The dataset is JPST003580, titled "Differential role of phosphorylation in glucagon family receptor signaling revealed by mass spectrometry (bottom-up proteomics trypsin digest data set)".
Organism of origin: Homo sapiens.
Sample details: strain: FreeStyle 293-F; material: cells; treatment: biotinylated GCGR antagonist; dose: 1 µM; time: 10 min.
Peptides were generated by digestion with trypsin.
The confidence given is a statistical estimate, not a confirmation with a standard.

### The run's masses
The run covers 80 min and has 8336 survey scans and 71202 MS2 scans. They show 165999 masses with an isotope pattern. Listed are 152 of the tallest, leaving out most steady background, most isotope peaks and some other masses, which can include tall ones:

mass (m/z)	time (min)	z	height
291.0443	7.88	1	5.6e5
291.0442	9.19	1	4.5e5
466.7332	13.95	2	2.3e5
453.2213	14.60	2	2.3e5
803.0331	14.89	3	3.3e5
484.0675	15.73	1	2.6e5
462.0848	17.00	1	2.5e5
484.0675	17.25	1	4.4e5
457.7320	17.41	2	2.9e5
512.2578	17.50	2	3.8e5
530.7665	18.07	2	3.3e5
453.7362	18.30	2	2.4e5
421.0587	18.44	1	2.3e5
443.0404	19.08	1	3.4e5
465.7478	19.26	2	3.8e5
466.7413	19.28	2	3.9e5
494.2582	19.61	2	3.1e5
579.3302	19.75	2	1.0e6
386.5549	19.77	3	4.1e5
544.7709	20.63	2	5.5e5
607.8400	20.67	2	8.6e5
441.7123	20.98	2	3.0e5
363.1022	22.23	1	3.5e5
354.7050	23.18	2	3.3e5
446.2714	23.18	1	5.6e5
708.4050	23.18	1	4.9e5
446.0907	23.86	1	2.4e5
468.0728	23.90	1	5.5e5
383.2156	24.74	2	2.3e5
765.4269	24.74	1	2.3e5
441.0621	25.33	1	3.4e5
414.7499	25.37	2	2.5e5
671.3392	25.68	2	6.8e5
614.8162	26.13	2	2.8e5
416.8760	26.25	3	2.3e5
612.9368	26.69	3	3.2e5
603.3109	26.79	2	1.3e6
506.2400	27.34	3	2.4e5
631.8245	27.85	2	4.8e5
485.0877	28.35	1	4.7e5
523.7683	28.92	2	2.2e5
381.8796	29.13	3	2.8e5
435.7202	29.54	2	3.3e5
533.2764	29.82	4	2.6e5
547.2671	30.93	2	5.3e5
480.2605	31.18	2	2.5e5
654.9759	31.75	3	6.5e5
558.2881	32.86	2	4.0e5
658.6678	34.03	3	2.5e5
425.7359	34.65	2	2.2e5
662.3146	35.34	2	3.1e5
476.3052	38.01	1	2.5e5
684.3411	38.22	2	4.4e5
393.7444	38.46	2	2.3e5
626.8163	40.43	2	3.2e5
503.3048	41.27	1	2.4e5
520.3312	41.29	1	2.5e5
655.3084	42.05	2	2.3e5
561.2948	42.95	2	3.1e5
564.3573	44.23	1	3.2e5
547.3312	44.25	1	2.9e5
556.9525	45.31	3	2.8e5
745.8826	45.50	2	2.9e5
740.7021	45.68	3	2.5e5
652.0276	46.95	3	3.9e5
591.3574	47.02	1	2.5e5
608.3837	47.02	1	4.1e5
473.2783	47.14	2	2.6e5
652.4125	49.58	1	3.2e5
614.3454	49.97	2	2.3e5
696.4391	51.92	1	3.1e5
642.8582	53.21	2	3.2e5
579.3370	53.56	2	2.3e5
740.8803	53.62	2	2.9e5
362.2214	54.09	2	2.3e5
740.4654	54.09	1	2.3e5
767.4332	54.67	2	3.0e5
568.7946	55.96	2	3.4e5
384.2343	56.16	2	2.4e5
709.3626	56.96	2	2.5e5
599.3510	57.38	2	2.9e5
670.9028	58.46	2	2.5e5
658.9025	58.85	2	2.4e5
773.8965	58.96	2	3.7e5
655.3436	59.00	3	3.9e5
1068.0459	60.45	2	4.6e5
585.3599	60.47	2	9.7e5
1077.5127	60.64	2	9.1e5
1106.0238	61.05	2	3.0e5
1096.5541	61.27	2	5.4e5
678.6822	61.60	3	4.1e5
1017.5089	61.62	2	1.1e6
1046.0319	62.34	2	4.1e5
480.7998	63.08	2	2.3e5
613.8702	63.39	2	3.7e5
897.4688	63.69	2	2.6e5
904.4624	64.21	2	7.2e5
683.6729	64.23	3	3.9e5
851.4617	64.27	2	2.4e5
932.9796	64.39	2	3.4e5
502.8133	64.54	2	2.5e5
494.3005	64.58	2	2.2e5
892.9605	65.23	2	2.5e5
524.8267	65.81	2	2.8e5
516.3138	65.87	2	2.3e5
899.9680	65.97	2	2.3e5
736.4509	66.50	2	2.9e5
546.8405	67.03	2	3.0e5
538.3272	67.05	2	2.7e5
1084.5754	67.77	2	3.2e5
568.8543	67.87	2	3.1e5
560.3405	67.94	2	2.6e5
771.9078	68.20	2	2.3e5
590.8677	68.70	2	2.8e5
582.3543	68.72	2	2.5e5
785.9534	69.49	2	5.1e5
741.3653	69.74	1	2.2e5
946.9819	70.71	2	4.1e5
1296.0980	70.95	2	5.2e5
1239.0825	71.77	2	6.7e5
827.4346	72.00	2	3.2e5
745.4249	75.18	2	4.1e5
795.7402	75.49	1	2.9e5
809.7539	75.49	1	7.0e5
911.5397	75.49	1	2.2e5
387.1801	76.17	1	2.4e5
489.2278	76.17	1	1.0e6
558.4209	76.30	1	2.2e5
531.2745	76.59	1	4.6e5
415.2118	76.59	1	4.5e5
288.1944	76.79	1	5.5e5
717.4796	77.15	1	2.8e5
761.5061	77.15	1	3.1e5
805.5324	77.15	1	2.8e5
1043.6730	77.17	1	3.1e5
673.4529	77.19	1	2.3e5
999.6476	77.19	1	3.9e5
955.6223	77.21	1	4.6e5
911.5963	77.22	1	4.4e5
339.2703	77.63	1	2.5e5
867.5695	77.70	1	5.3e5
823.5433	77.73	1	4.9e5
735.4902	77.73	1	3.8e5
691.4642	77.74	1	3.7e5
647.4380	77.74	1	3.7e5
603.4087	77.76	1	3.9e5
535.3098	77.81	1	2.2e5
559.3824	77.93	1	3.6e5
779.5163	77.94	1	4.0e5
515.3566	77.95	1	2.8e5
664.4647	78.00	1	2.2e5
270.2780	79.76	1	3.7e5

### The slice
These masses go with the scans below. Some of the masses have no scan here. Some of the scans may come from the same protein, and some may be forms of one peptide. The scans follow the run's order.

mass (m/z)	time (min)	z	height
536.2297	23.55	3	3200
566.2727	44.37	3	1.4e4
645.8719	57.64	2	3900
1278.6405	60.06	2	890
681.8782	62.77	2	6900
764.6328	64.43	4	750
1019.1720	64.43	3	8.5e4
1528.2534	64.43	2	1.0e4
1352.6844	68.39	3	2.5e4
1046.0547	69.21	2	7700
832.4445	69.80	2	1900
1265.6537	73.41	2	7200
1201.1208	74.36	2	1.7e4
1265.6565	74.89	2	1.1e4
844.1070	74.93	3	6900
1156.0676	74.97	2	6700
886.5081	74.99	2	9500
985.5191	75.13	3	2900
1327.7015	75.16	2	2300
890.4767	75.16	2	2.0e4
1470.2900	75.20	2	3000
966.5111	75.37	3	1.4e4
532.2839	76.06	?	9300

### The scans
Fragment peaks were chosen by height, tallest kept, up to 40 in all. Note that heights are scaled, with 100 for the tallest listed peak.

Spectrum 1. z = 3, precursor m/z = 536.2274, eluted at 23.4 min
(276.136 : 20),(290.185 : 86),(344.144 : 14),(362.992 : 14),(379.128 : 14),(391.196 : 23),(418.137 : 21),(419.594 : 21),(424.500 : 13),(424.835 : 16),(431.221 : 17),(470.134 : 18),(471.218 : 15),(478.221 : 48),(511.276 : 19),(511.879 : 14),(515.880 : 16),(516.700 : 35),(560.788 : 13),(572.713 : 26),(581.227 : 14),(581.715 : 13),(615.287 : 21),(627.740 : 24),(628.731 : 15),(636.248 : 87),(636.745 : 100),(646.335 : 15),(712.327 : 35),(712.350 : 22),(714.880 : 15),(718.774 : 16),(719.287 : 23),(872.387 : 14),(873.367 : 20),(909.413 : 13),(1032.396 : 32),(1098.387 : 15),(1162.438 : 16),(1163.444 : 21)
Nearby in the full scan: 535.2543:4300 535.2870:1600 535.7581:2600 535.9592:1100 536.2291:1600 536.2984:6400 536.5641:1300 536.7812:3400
Potential peptides: {"(cam)-LFQEC(cam)C(cam)PHSTDR": "80%"}
Assigned peaks: 391.20 [y3]; 478.22 [y4]; 615.29 [y5]; 712.33 [y6]; 1032.40 [y8]; 516.70 [y8++]; 581.23 [y9++]; 718.77 [y11++]; 572.71 [y9-NH3++]; 636.25 [y10-H2O++]; 636.75 [y10-NH3++]; 290.19 [a2]; 276.14 [internal-FQ]; 418.14 [internal-QEC(cam)]

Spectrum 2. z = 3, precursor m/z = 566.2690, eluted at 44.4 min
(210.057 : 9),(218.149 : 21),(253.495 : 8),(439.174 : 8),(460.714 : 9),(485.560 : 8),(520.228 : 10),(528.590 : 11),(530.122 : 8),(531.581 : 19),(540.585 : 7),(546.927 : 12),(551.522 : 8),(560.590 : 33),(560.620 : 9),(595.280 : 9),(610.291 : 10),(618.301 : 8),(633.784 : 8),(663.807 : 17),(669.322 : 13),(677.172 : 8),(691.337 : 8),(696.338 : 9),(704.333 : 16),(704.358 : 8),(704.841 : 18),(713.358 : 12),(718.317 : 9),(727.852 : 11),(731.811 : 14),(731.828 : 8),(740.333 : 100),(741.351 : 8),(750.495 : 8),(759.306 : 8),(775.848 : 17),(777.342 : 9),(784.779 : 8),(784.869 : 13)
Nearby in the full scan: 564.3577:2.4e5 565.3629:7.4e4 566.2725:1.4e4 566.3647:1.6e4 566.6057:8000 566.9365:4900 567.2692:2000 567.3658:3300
Potential peptides: not identified

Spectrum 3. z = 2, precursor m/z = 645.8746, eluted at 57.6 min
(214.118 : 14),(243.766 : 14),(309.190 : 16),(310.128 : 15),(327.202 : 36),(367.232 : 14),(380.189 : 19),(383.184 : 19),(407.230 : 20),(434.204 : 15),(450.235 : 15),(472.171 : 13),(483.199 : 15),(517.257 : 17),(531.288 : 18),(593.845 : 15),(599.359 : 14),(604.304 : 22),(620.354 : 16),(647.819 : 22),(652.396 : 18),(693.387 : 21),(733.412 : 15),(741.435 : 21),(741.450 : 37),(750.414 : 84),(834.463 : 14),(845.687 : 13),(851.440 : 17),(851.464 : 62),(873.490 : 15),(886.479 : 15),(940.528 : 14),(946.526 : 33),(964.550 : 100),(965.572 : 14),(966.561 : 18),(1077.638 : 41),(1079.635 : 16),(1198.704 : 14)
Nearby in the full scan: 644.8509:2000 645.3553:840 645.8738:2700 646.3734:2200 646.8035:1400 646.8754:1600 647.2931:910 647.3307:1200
Potential peptides: {"NVLLTGATGFLGK": "90%"}
Assigned peaks: 693.39 [y7]; 750.41 [y8]; 851.46 [y9]; 964.55 [y10]; 1077.64 [y11]; 214.12 [b2]; 327.20 [b3]; 946.53 [y10-H2O]; 309.19 [b3-H2O]

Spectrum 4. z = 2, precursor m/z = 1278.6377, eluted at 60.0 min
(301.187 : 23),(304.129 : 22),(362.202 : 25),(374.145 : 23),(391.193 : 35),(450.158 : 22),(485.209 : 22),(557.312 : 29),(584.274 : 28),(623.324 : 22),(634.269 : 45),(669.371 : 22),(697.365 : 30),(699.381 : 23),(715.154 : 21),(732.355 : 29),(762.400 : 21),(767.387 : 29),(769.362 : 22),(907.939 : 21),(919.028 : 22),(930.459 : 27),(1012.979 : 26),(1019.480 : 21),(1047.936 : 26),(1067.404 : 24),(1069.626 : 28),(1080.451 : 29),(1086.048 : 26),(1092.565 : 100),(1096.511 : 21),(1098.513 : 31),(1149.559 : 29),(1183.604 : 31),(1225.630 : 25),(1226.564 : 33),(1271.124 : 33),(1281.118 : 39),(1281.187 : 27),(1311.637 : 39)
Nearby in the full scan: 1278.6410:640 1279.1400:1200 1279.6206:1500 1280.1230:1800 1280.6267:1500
Potential peptides: {"VC(cam)NPIISGLYQGAGGPGPGGFGAQGPK": "75%"}
Assigned peaks: 301.19 [y3]; 557.31 [y6]; 1183.60 [y14]; 1311.64 [y16]; 930.46 [y21++]; 374.15 [b3]; 584.27 [b5]; 697.37 [b6]; 767.39 [b7-NH3]; 669.37 [a6]

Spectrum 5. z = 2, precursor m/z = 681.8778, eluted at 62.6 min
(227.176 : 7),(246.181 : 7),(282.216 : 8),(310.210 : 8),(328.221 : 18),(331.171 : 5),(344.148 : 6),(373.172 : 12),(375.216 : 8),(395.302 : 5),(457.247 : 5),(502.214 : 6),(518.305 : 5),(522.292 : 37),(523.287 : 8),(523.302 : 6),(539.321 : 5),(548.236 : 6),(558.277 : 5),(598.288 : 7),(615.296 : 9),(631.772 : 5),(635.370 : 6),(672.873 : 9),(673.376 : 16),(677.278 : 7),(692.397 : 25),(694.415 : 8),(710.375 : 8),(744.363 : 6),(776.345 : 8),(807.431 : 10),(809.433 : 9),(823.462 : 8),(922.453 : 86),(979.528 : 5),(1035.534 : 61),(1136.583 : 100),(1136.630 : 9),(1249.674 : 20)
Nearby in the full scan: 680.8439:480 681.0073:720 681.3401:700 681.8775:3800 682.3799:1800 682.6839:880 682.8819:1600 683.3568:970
Potential peptides: {"ILTIDDGIFEVK": "99%"}
Assigned peaks: 246.18 [y2]; 522.29 [y4]; 635.37 [y5]; 692.40 [y6]; 807.43 [y7]; 922.45 [y8]; 1035.53 [y9]; 1136.58 [y10]; 1249.67 [y11]; 227.18 [b2]; 328.22 [b3]; 310.21 [b3-H2O]; 710.38 [b7-H2O]; 823.46 [b8-H2O]; 672.87 [precursor-H2O++]; 344.15 [internal-IDD]

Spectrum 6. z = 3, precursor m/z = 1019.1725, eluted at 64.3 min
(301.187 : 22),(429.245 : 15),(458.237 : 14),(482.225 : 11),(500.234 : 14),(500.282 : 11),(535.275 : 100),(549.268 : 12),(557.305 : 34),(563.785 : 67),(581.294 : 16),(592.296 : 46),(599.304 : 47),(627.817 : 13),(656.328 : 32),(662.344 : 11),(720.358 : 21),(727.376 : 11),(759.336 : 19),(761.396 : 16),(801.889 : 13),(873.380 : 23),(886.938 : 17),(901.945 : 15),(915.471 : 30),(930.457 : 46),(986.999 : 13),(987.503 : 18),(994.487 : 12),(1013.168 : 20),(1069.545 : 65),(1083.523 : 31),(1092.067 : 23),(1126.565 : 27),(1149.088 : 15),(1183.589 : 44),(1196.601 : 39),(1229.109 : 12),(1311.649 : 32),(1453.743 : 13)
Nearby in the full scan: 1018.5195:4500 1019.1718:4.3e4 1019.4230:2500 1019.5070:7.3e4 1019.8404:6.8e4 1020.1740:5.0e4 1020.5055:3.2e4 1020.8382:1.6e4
Potential peptides: {"ELEQVC(cam)NPIISGLYQGAGGPGPGGFGAQGPK": "99%"}
Assigned peaks: 301.19 [y3]; 429.25 [y4]; 500.28 [y5]; 557.31 [y6]; 761.40 [y8]; 915.47 [y10]; 458.24 [y10++]; 1069.55 [y12]; 535.28 [y12++]; 1126.57 [y13]; 563.79 [y13++]; 1183.59 [y14]; 592.30 [y14++]; 627.82 [y15++]; 1311.65 [y16]; 656.33 [y16++]; 720.36 [y17++]; 801.89 [y18++]; 886.94 [y20++]; 930.46 [y21++]; 987.00 [y22++]; 1092.07 [y24++]; 1149.09 [y25++]; 1229.11 [y26++]; 500.23 [b4]; 599.30 [b5]; 759.34 [b6]; 873.38 [b7]; 1083.52 [b9]; 1196.60 [b10]; 1453.74 [b13]; 482.23 [b4-H2O]; 581.29 [b5-H2O]; 1013.17 [precursor-H2O+++]; 987.50 [y22++ iso1]

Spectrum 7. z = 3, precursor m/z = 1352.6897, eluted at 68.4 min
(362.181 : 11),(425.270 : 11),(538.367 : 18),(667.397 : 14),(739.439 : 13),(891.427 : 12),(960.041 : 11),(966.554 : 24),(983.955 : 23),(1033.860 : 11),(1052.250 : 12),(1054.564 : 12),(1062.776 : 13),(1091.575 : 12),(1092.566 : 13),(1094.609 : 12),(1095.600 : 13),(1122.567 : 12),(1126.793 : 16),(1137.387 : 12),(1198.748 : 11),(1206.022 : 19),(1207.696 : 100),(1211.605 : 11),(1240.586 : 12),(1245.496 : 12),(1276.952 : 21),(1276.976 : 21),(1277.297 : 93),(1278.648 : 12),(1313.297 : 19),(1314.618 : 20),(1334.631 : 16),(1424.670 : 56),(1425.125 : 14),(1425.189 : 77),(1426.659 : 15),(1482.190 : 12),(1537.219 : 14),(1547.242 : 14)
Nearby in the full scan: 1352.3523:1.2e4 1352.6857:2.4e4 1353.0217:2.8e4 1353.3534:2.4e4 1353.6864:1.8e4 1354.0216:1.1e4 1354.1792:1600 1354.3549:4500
Potential peptides: {"IIPTLEEGLQLPSPTATSQLPLESDAVEC(cam)LN(deam)YQHYK": "20%", "IIPTLEEGLQLPSPTATSQLPLESDAVEC(cam)LNYQHYK as its M+1 isotope": "10%", "IIPTLEEGLQLPSPTATSQLPLESDAVEC(cam)LNYQ(deam)HYK": "10%", "IIPTLEEGLQLPSPTATSQ(deam)LPLESDAVEC(cam)LNYQHYK": "10%"}
Assigned peaks (first sequence): 983.96 [y16++]; 1425.19 [y25++]; 1277.30 [y34+++]; 425.27 [b4]; 538.37 [b5]; 667.40 [b6]; 966.55 [b9]; 1094.61 [b10]; 1207.70 [b11]; 1537.22 [y27-NH3++]

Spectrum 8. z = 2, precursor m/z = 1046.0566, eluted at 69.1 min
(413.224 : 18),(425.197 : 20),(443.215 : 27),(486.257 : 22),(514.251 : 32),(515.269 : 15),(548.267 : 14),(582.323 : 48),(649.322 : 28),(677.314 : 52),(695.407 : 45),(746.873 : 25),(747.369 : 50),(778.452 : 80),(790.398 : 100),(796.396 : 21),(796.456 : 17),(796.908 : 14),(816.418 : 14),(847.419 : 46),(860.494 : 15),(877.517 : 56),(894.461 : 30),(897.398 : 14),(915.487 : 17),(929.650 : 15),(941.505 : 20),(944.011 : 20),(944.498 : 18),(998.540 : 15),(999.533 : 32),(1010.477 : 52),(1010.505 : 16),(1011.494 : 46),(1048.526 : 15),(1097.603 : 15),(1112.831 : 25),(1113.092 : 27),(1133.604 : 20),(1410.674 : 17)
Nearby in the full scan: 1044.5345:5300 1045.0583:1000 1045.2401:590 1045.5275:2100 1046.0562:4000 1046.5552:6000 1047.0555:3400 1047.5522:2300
Potential peptides: {"EIAEAYLGYPVTNAVITVPA": "80%"}
Assigned peaks: 443.22 [b4]; 514.25 [b5]; 677.31 [b6]; 790.40 [b7]; 847.42 [b8]; 1010.48 [b9]; 486.26 [a5]; 649.32 [a6]; 582.32 [internal-PVTNAV]

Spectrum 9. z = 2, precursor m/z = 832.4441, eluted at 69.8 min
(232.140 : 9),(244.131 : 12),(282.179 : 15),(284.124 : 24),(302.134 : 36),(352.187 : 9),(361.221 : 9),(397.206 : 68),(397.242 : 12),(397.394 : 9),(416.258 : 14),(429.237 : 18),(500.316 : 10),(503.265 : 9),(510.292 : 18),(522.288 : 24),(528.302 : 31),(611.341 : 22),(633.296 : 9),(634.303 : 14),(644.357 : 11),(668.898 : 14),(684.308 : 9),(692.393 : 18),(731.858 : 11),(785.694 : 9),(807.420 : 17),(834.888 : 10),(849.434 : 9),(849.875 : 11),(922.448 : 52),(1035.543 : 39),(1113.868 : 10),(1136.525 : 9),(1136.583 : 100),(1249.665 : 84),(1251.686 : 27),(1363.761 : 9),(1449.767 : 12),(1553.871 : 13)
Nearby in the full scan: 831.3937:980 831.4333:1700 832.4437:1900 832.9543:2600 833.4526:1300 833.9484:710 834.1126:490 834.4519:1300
Against scan 5, the neutral mass is about 301.13 Da heavier. Shared peaks include scan 5's y4, y6, y7, y8, y9, y10 and y11. Moved by the same mass: scan 5's b2 to 528.30 (b5 here).
Potential peptides: {"DVSILTIDDGIFEVK": "99%"}
Assigned peaks: 522.29 [y4]; 692.39 [y6]; 807.42 [y7]; 922.45 [y8]; 1035.54 [y9]; 1136.58 [y10]; 1249.67 [y11]; 1449.77 [y13]; 302.13 [b3]; 528.30 [b5]; 284.12 [b3-H2O]; 397.21 [b4-H2O]; 510.29 [b5-H2O]; 611.34 [b6-H2O]

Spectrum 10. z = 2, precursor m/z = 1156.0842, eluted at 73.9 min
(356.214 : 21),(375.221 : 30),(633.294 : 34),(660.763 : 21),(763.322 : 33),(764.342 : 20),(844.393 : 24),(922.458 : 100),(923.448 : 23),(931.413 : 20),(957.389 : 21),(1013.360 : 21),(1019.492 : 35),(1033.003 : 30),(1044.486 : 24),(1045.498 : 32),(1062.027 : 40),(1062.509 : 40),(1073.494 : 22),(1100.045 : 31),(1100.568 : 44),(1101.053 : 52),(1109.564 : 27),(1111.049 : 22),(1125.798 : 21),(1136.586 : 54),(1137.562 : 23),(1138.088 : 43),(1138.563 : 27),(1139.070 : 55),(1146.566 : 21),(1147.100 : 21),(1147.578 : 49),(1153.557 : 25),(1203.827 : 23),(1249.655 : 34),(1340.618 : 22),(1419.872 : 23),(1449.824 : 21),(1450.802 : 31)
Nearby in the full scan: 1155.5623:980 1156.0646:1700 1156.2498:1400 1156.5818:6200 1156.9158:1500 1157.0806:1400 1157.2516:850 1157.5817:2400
Relative to scan 9, this peptide measures about 647.28 Da heavier. The peaks in common include that scan's y8, y10 and y11.
Potential peptides: {"DLGGGTFDVSILTIDDGIFEVK": "60%"}
Assigned peaks: 375.22 [y3]; 922.46 [y8]; 1136.59 [y10]; 1249.66 [y11]; 763.32 [b8]; 1062.51 [b11]; 844.39 [b9-H2O]; 931.41 [b10-H2O]; 1044.49 [b11-H2O]; 1147.10 [precursor-H2O++]; 1147.58 [precursor-NH3++]

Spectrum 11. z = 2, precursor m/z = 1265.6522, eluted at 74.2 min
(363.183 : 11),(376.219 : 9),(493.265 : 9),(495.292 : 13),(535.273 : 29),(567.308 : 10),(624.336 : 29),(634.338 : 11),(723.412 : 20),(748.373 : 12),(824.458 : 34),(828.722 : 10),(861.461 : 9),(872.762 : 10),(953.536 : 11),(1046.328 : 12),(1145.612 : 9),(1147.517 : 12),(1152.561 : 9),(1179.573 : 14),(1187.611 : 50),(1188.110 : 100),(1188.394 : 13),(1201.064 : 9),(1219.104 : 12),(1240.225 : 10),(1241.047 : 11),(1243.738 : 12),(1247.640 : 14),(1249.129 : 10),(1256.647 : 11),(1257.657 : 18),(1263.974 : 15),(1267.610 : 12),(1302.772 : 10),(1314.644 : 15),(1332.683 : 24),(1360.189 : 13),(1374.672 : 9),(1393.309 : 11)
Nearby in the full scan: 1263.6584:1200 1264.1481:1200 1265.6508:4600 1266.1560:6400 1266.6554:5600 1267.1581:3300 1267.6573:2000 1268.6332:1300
Potential peptides: {"GVPQIEVTFDIDANGILNVTATDK": "99%"}
Assigned peaks: 363.18 [y3]; 535.27 [y5]; 634.34 [y6]; 748.37 [y7]; 861.46 [y8]; 1145.61 [y11]; 1187.61 [y22++]; 495.29 [b5]; 624.34 [b6]; 723.41 [b7]; 824.46 [b8]; 1314.64 [b12]; 1256.65 [precursor-H2O++]; 1188.11 [y22++ iso1]

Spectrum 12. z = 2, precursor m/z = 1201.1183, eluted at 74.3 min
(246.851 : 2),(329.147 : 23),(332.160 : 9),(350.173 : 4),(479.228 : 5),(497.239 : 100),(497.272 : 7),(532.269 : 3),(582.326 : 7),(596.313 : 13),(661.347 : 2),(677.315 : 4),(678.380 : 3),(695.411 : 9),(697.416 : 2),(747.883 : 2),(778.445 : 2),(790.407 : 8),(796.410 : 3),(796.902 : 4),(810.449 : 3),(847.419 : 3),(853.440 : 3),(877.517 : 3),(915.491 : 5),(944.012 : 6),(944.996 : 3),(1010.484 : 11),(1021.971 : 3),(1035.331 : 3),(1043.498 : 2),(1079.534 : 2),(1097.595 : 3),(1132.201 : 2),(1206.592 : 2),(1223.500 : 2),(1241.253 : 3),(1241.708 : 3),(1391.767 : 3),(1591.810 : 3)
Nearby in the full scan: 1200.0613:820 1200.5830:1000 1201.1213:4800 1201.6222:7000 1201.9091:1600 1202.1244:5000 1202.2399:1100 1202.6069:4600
Potential peptides: {"EIAEAYLGYPVTNAVITVPAYF": "90%"}
Assigned peaks: 329.15 [y2]; 497.24 [y4]; 596.31 [y5]; 810.45 [y7]; 1391.77 [y13]; 677.32 [b6]; 790.41 [b7]; 847.42 [b8]; 1010.48 [b9]; 1206.59 [b11]; 1591.81 [b15]; 479.23 [y4-H2O]; 332.16 [internal-PAY]; 582.33 [internal-PVTNAV]

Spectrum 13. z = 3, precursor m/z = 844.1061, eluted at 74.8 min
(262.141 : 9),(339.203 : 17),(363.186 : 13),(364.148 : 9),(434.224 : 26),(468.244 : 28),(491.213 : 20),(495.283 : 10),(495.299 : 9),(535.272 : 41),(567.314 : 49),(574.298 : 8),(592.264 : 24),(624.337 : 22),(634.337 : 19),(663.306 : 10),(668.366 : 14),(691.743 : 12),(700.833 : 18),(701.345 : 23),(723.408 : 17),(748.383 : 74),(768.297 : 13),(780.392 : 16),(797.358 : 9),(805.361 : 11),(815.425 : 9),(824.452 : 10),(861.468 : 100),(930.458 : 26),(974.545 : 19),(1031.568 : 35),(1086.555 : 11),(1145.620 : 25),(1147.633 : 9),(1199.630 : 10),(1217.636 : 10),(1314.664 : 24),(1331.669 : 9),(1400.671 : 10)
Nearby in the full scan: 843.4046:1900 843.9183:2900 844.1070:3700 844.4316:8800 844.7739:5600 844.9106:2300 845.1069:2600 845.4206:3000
The same neutral mass as scan 11, in a different charge state. The peaks in common include that scan's b8, b12, y3, y5, y6, y7, y8 and y11.
Potential peptides: {"GVPQIEVTFDIDANGILNVTATDK": "99%"}
Assigned peaks: 262.14 [y2]; 363.19 [y3]; 434.22 [y4]; 535.27 [y5]; 634.34 [y6]; 748.38 [y7]; 861.47 [y8]; 974.55 [y9]; 1031.57 [y10]; 1145.62 [y11]; 1331.67 [y13]; 780.39 [y15++]; 495.30 [b5]; 624.34 [b6]; 723.41 [b7]; 824.45 [b8]; 1086.56 [b10]; 1199.63 [b11]; 1314.66 [b12]; 339.20 [internal-PQI]; 364.15 [internal-TFD]; 468.24 [internal-PQIE]; 491.21 [internal-FDID]; 567.31 [internal-PQIEV]

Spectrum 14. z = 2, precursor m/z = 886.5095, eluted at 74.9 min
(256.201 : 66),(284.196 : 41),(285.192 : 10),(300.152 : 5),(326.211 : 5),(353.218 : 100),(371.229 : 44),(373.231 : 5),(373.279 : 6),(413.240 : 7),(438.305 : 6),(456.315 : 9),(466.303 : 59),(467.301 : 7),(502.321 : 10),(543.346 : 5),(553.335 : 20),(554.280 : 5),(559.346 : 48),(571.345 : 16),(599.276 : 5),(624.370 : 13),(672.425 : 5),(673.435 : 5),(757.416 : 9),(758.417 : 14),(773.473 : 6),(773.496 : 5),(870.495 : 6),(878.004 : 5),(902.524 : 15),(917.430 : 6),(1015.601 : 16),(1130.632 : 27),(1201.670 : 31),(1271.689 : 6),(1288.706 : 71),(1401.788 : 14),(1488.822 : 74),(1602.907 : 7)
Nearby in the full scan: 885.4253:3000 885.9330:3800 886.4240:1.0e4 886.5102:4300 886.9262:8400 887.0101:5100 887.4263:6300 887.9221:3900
Potential peptides: {"(cam)-ILSISADIETIGEILK": "75%"}
Assigned peaks: 373.28 [y3]; 502.32 [y4]; 559.35 [y5]; 672.43 [y6]; 773.47 [y7]; 902.52 [y8]; 1015.60 [y9]; 1130.63 [y10]; 1201.67 [y11]; 1288.71 [y12]; 1401.79 [y13]; 1488.82 [y14]; 284.20 [b2]; 371.23 [b3]; 571.35 [b5]; 757.42 [b7]; 870.50 [b8]; 1271.69 [y12-NH3]; 353.22 [b3-H2O]; 466.30 [b4-H2O]; 553.34 [b5-H2O]; 624.37 [b6-H2O]; 256.20 [a2]; 878.00 [precursor-NH3++]; 413.24 [internal-IGEI]

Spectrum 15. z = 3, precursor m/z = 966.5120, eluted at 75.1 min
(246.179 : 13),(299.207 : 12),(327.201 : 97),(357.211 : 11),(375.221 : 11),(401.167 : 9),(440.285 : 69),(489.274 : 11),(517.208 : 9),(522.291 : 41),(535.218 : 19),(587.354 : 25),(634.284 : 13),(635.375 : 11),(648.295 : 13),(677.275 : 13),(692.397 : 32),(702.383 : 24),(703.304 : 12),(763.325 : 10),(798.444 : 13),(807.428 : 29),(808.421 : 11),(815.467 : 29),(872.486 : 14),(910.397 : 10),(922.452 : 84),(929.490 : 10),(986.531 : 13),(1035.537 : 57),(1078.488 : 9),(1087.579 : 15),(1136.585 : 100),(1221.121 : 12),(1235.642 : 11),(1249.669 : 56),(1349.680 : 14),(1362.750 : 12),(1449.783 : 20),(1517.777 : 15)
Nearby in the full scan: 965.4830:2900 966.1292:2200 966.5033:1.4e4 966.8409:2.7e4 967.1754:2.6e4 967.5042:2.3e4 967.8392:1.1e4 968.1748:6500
Against scan 9, this peptide measures about 1233.64 Da heavier. Shared peaks include that scan's y4, y6, y7, y8, y9, y10, y11 and y13.
Potential peptides: {"NVLIFDLGGGTFDVSILTIDDGIFEVK": "99%"}
Assigned peaks: 246.18 [y2]; 375.22 [y3]; 522.29 [y4]; 635.38 [y5]; 692.40 [y6]; 807.43 [y7]; 922.45 [y8]; 1035.54 [y9]; 1136.59 [y10]; 1249.67 [y11]; 1362.75 [y12]; 1449.78 [y13]; 327.20 [b3]; 440.29 [b4]; 587.35 [b5]; 702.38 [b6]; 815.47 [b7]; 872.49 [b8]; 986.53 [b10]; 1087.58 [b11]; 1349.68 [b13]; 357.21 [y3-H2O]; 1221.12 [y23-NH3++]; 798.44 [b7-NH3]; 1517.78 [b15-H2O]; 299.21 [a3]; 401.17 [internal-IDDG]; 489.27 [internal-LIFD]

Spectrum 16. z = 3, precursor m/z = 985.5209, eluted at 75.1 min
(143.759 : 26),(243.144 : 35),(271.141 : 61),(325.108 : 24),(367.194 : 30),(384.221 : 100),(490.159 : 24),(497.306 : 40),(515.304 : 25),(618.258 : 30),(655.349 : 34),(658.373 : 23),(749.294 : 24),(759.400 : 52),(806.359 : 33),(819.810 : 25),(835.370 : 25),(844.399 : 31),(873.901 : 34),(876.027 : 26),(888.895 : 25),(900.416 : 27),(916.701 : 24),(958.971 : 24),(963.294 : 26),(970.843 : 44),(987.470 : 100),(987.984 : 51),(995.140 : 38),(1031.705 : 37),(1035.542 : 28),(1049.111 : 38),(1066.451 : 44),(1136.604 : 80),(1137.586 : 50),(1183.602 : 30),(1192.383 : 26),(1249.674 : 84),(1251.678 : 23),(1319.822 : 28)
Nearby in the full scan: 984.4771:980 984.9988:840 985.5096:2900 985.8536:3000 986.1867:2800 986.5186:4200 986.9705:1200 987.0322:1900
Potential peptides: {"(cam)-NVLIFDLGGGTFDVSILTIDDGIFEVK": "40%"}
Assigned peaks: 1035.54 [y9]; 1136.60 [y10]; 1249.67 [y11]; 271.14 [b2]; 384.22 [b3]; 497.31 [b4]; 759.40 [b6]; 367.19 [b3-NH3]; 243.14 [a2]

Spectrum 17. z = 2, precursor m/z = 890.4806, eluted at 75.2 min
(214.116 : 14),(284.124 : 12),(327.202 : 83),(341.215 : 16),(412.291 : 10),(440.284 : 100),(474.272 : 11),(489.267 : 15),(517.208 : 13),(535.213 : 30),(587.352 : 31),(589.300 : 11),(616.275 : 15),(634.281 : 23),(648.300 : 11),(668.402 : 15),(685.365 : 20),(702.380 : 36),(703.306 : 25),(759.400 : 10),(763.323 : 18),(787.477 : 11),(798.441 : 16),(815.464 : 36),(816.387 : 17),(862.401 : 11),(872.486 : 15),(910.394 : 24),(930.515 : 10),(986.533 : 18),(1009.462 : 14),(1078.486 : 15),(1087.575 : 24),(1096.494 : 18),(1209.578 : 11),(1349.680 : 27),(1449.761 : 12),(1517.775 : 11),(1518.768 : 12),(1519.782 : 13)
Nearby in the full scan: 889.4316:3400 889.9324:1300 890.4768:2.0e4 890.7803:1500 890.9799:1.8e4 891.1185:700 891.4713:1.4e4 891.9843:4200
Relative to scan 15, this peptide measures about 1117.57 Da lighter. Recurring here: scan 15's b4, b5, b6, b7, b8, b10, b11 and b13.
Potential peptides: {"NVLIFDLGGGTFDVSIL": "99%"}
Assigned peaks: 214.12 [b2]; 327.20 [b3]; 440.28 [b4]; 587.35 [b5]; 702.38 [b6]; 815.46 [b7]; 872.49 [b8]; 986.53 [b10]; 1087.58 [b11]; 1349.68 [b13]; 798.44 [b7-NH3]; 1517.78 [b15-H2O]; 412.29 [a4]; 489.27 [internal-LIFD]; 1518.77 [b15-H2O iso1]; 1519.78 [b15-H2O iso2]

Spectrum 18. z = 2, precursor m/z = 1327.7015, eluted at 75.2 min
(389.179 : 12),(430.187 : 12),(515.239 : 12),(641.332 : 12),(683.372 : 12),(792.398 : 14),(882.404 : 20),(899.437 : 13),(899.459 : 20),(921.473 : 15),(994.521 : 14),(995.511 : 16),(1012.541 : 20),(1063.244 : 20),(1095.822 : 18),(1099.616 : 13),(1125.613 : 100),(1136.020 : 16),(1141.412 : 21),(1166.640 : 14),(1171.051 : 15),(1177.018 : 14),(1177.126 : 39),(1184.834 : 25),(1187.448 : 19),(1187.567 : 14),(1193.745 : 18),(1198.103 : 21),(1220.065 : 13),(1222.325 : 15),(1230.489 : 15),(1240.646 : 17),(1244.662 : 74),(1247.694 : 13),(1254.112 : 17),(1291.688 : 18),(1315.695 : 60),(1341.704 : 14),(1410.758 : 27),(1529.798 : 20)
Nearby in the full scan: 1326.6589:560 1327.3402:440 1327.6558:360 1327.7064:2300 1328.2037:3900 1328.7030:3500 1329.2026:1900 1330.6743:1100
Potential peptides: {"SENVQDLLLLDVAPLSLGLETAGGVM": "90%"}
Assigned peaks: 1244.66 [y13]; 1315.70 [y14]; 1529.80 [y16]; 430.19 [b4]; 899.44 [b8]; 1012.54 [b9]; 1125.61 [b10]; 1240.65 [b11]; 1410.76 [b13]; 882.40 [b8-NH3]; 994.52 [b9-H2O]; 995.51 [b9-NH3]

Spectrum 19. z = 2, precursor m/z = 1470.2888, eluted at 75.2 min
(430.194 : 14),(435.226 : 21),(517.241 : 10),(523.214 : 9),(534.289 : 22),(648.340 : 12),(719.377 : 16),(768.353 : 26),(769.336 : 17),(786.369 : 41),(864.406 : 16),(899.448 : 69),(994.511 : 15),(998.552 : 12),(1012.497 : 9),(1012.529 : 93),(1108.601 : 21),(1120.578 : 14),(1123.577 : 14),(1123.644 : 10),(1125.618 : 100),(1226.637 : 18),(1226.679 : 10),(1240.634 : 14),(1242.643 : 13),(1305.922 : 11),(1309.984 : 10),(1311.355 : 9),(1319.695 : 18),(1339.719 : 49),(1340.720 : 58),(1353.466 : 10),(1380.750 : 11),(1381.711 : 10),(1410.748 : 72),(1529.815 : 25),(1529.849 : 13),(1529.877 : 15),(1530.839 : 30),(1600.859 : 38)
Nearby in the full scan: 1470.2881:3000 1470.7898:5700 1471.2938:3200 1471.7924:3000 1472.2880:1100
Compared with scan 18, the neutral mass is about 285.17 Da heavier. Recurring here: scan 18's b4, b8, b9, b10, b11 and b13. Moved by the same mass: scan 18's y13 to 1529.82 (y16 here), y14 to 1600.86 (y17 here).
Potential peptides: {"SENVQDLLLLDVAPLSLGLETAGGVMTAL": "90%"}
Assigned peaks: 435.23 [y4]; 534.29 [y5]; 648.34 [y7]; 719.38 [y8]; 1319.70 [y14]; 1529.82 [y16]; 1600.86 [y17]; 430.19 [b4]; 786.37 [b7]; 899.45 [b8]; 1012.53 [b9]; 1125.62 [b10]; 1240.63 [b11]; 1339.72 [b12]; 1410.75 [b13]; 768.35 [b7-H2O]; 769.34 [b7-NH3]; 994.51 [b9-H2O]; 1108.60 [b10-NH3]; 1340.72 [b12 iso1]

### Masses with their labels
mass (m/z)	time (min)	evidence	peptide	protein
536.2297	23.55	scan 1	(cam)-LFQEC(cam)C(cam)PHSTDR (uncertain)	HNRNPK, if the peptide is right
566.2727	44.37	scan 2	unknown	-
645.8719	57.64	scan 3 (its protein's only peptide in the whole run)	NVLLTGATGFLGK	FAR1 (rests on one peptide)
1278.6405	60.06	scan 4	VC(cam)NPIISGLYQGAGGPGPGGFGAQGPK (uncertain)	HSPA1A, if the peptide is right
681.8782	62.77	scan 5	ILTIDDGIFEVK	HSPA1A (or a close relative)
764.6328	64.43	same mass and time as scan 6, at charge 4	ELEQVC(cam)NPIISGLYQGAGGPGPGGFGAQGPK	HSPA1A
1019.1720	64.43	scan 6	ELEQVC(cam)NPIISGLYQGAGGPGPGGFGAQGPK	HSPA1A
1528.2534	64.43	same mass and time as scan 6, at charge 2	ELEQVC(cam)NPIISGLYQGAGGPGPGGFGAQGPK	HSPA1A
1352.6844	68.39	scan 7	IIPTLEEGLQLPSPTATSQLPLESDAVEC(cam)LN(deam)YQHYK (only a guess)	HNRNPK, if the peptide is right
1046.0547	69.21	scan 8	EIAEAYLGYPVTNAVITVPA (uncertain)	HSPA1A, if the peptide is right
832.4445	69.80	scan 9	DVSILTIDDGIFEVK	HSPA1A (or a close relative)
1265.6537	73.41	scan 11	GVPQIEVTFDIDANGILNVTATDK	HSPA1A (or a close relative)
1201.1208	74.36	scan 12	EIAEAYLGYPVTNAVITVPAYF	HSPA1A
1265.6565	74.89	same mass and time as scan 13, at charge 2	GVPQIEVTFDIDANGILNVTATDK	HSPA1A (or a close relative)
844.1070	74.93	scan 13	GVPQIEVTFDIDANGILNVTATDK	HSPA1A (or a close relative)
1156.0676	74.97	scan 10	DLGGGTFDVSILTIDDGIFEVK (uncertain)	HSPA1A (or a close relative), if the peptide is right
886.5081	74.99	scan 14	(cam)-ILSISADIETIGEILK (uncertain)	HNRNPK, if the peptide is right
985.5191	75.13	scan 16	(cam)-NVLIFDLGGGTFDVSILTIDDGIFEVK (only a guess)	HSPA1A, if the peptide is right
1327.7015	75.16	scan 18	SENVQDLLLLDVAPLSLGLETAGGVM	HSPA1A
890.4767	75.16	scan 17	NVLIFDLGGGTFDVSIL	HSPA1A (or a close relative)
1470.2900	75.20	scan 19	SENVQDLLLLDVAPLSLGLETAGGVMTAL	HSPA1A
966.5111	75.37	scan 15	NVLIFDLGGGTFDVSILTIDDGIFEVK	HSPA1A
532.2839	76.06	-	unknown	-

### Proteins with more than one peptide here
- Scans 5, 6, 9, 11, 12, 13, 15, 17, 18 and 19: 9 peptides of Heat shock 70 kDa protein 1A (HSPA1A, P0DMV8). These scans cover residues 129-150, 194-220, 385-413, 470-493 and 598-628 of its 641 residues. 4 of the peptides could also come from a close relative. Scans 4, 8, 10 and 16 may belong here too.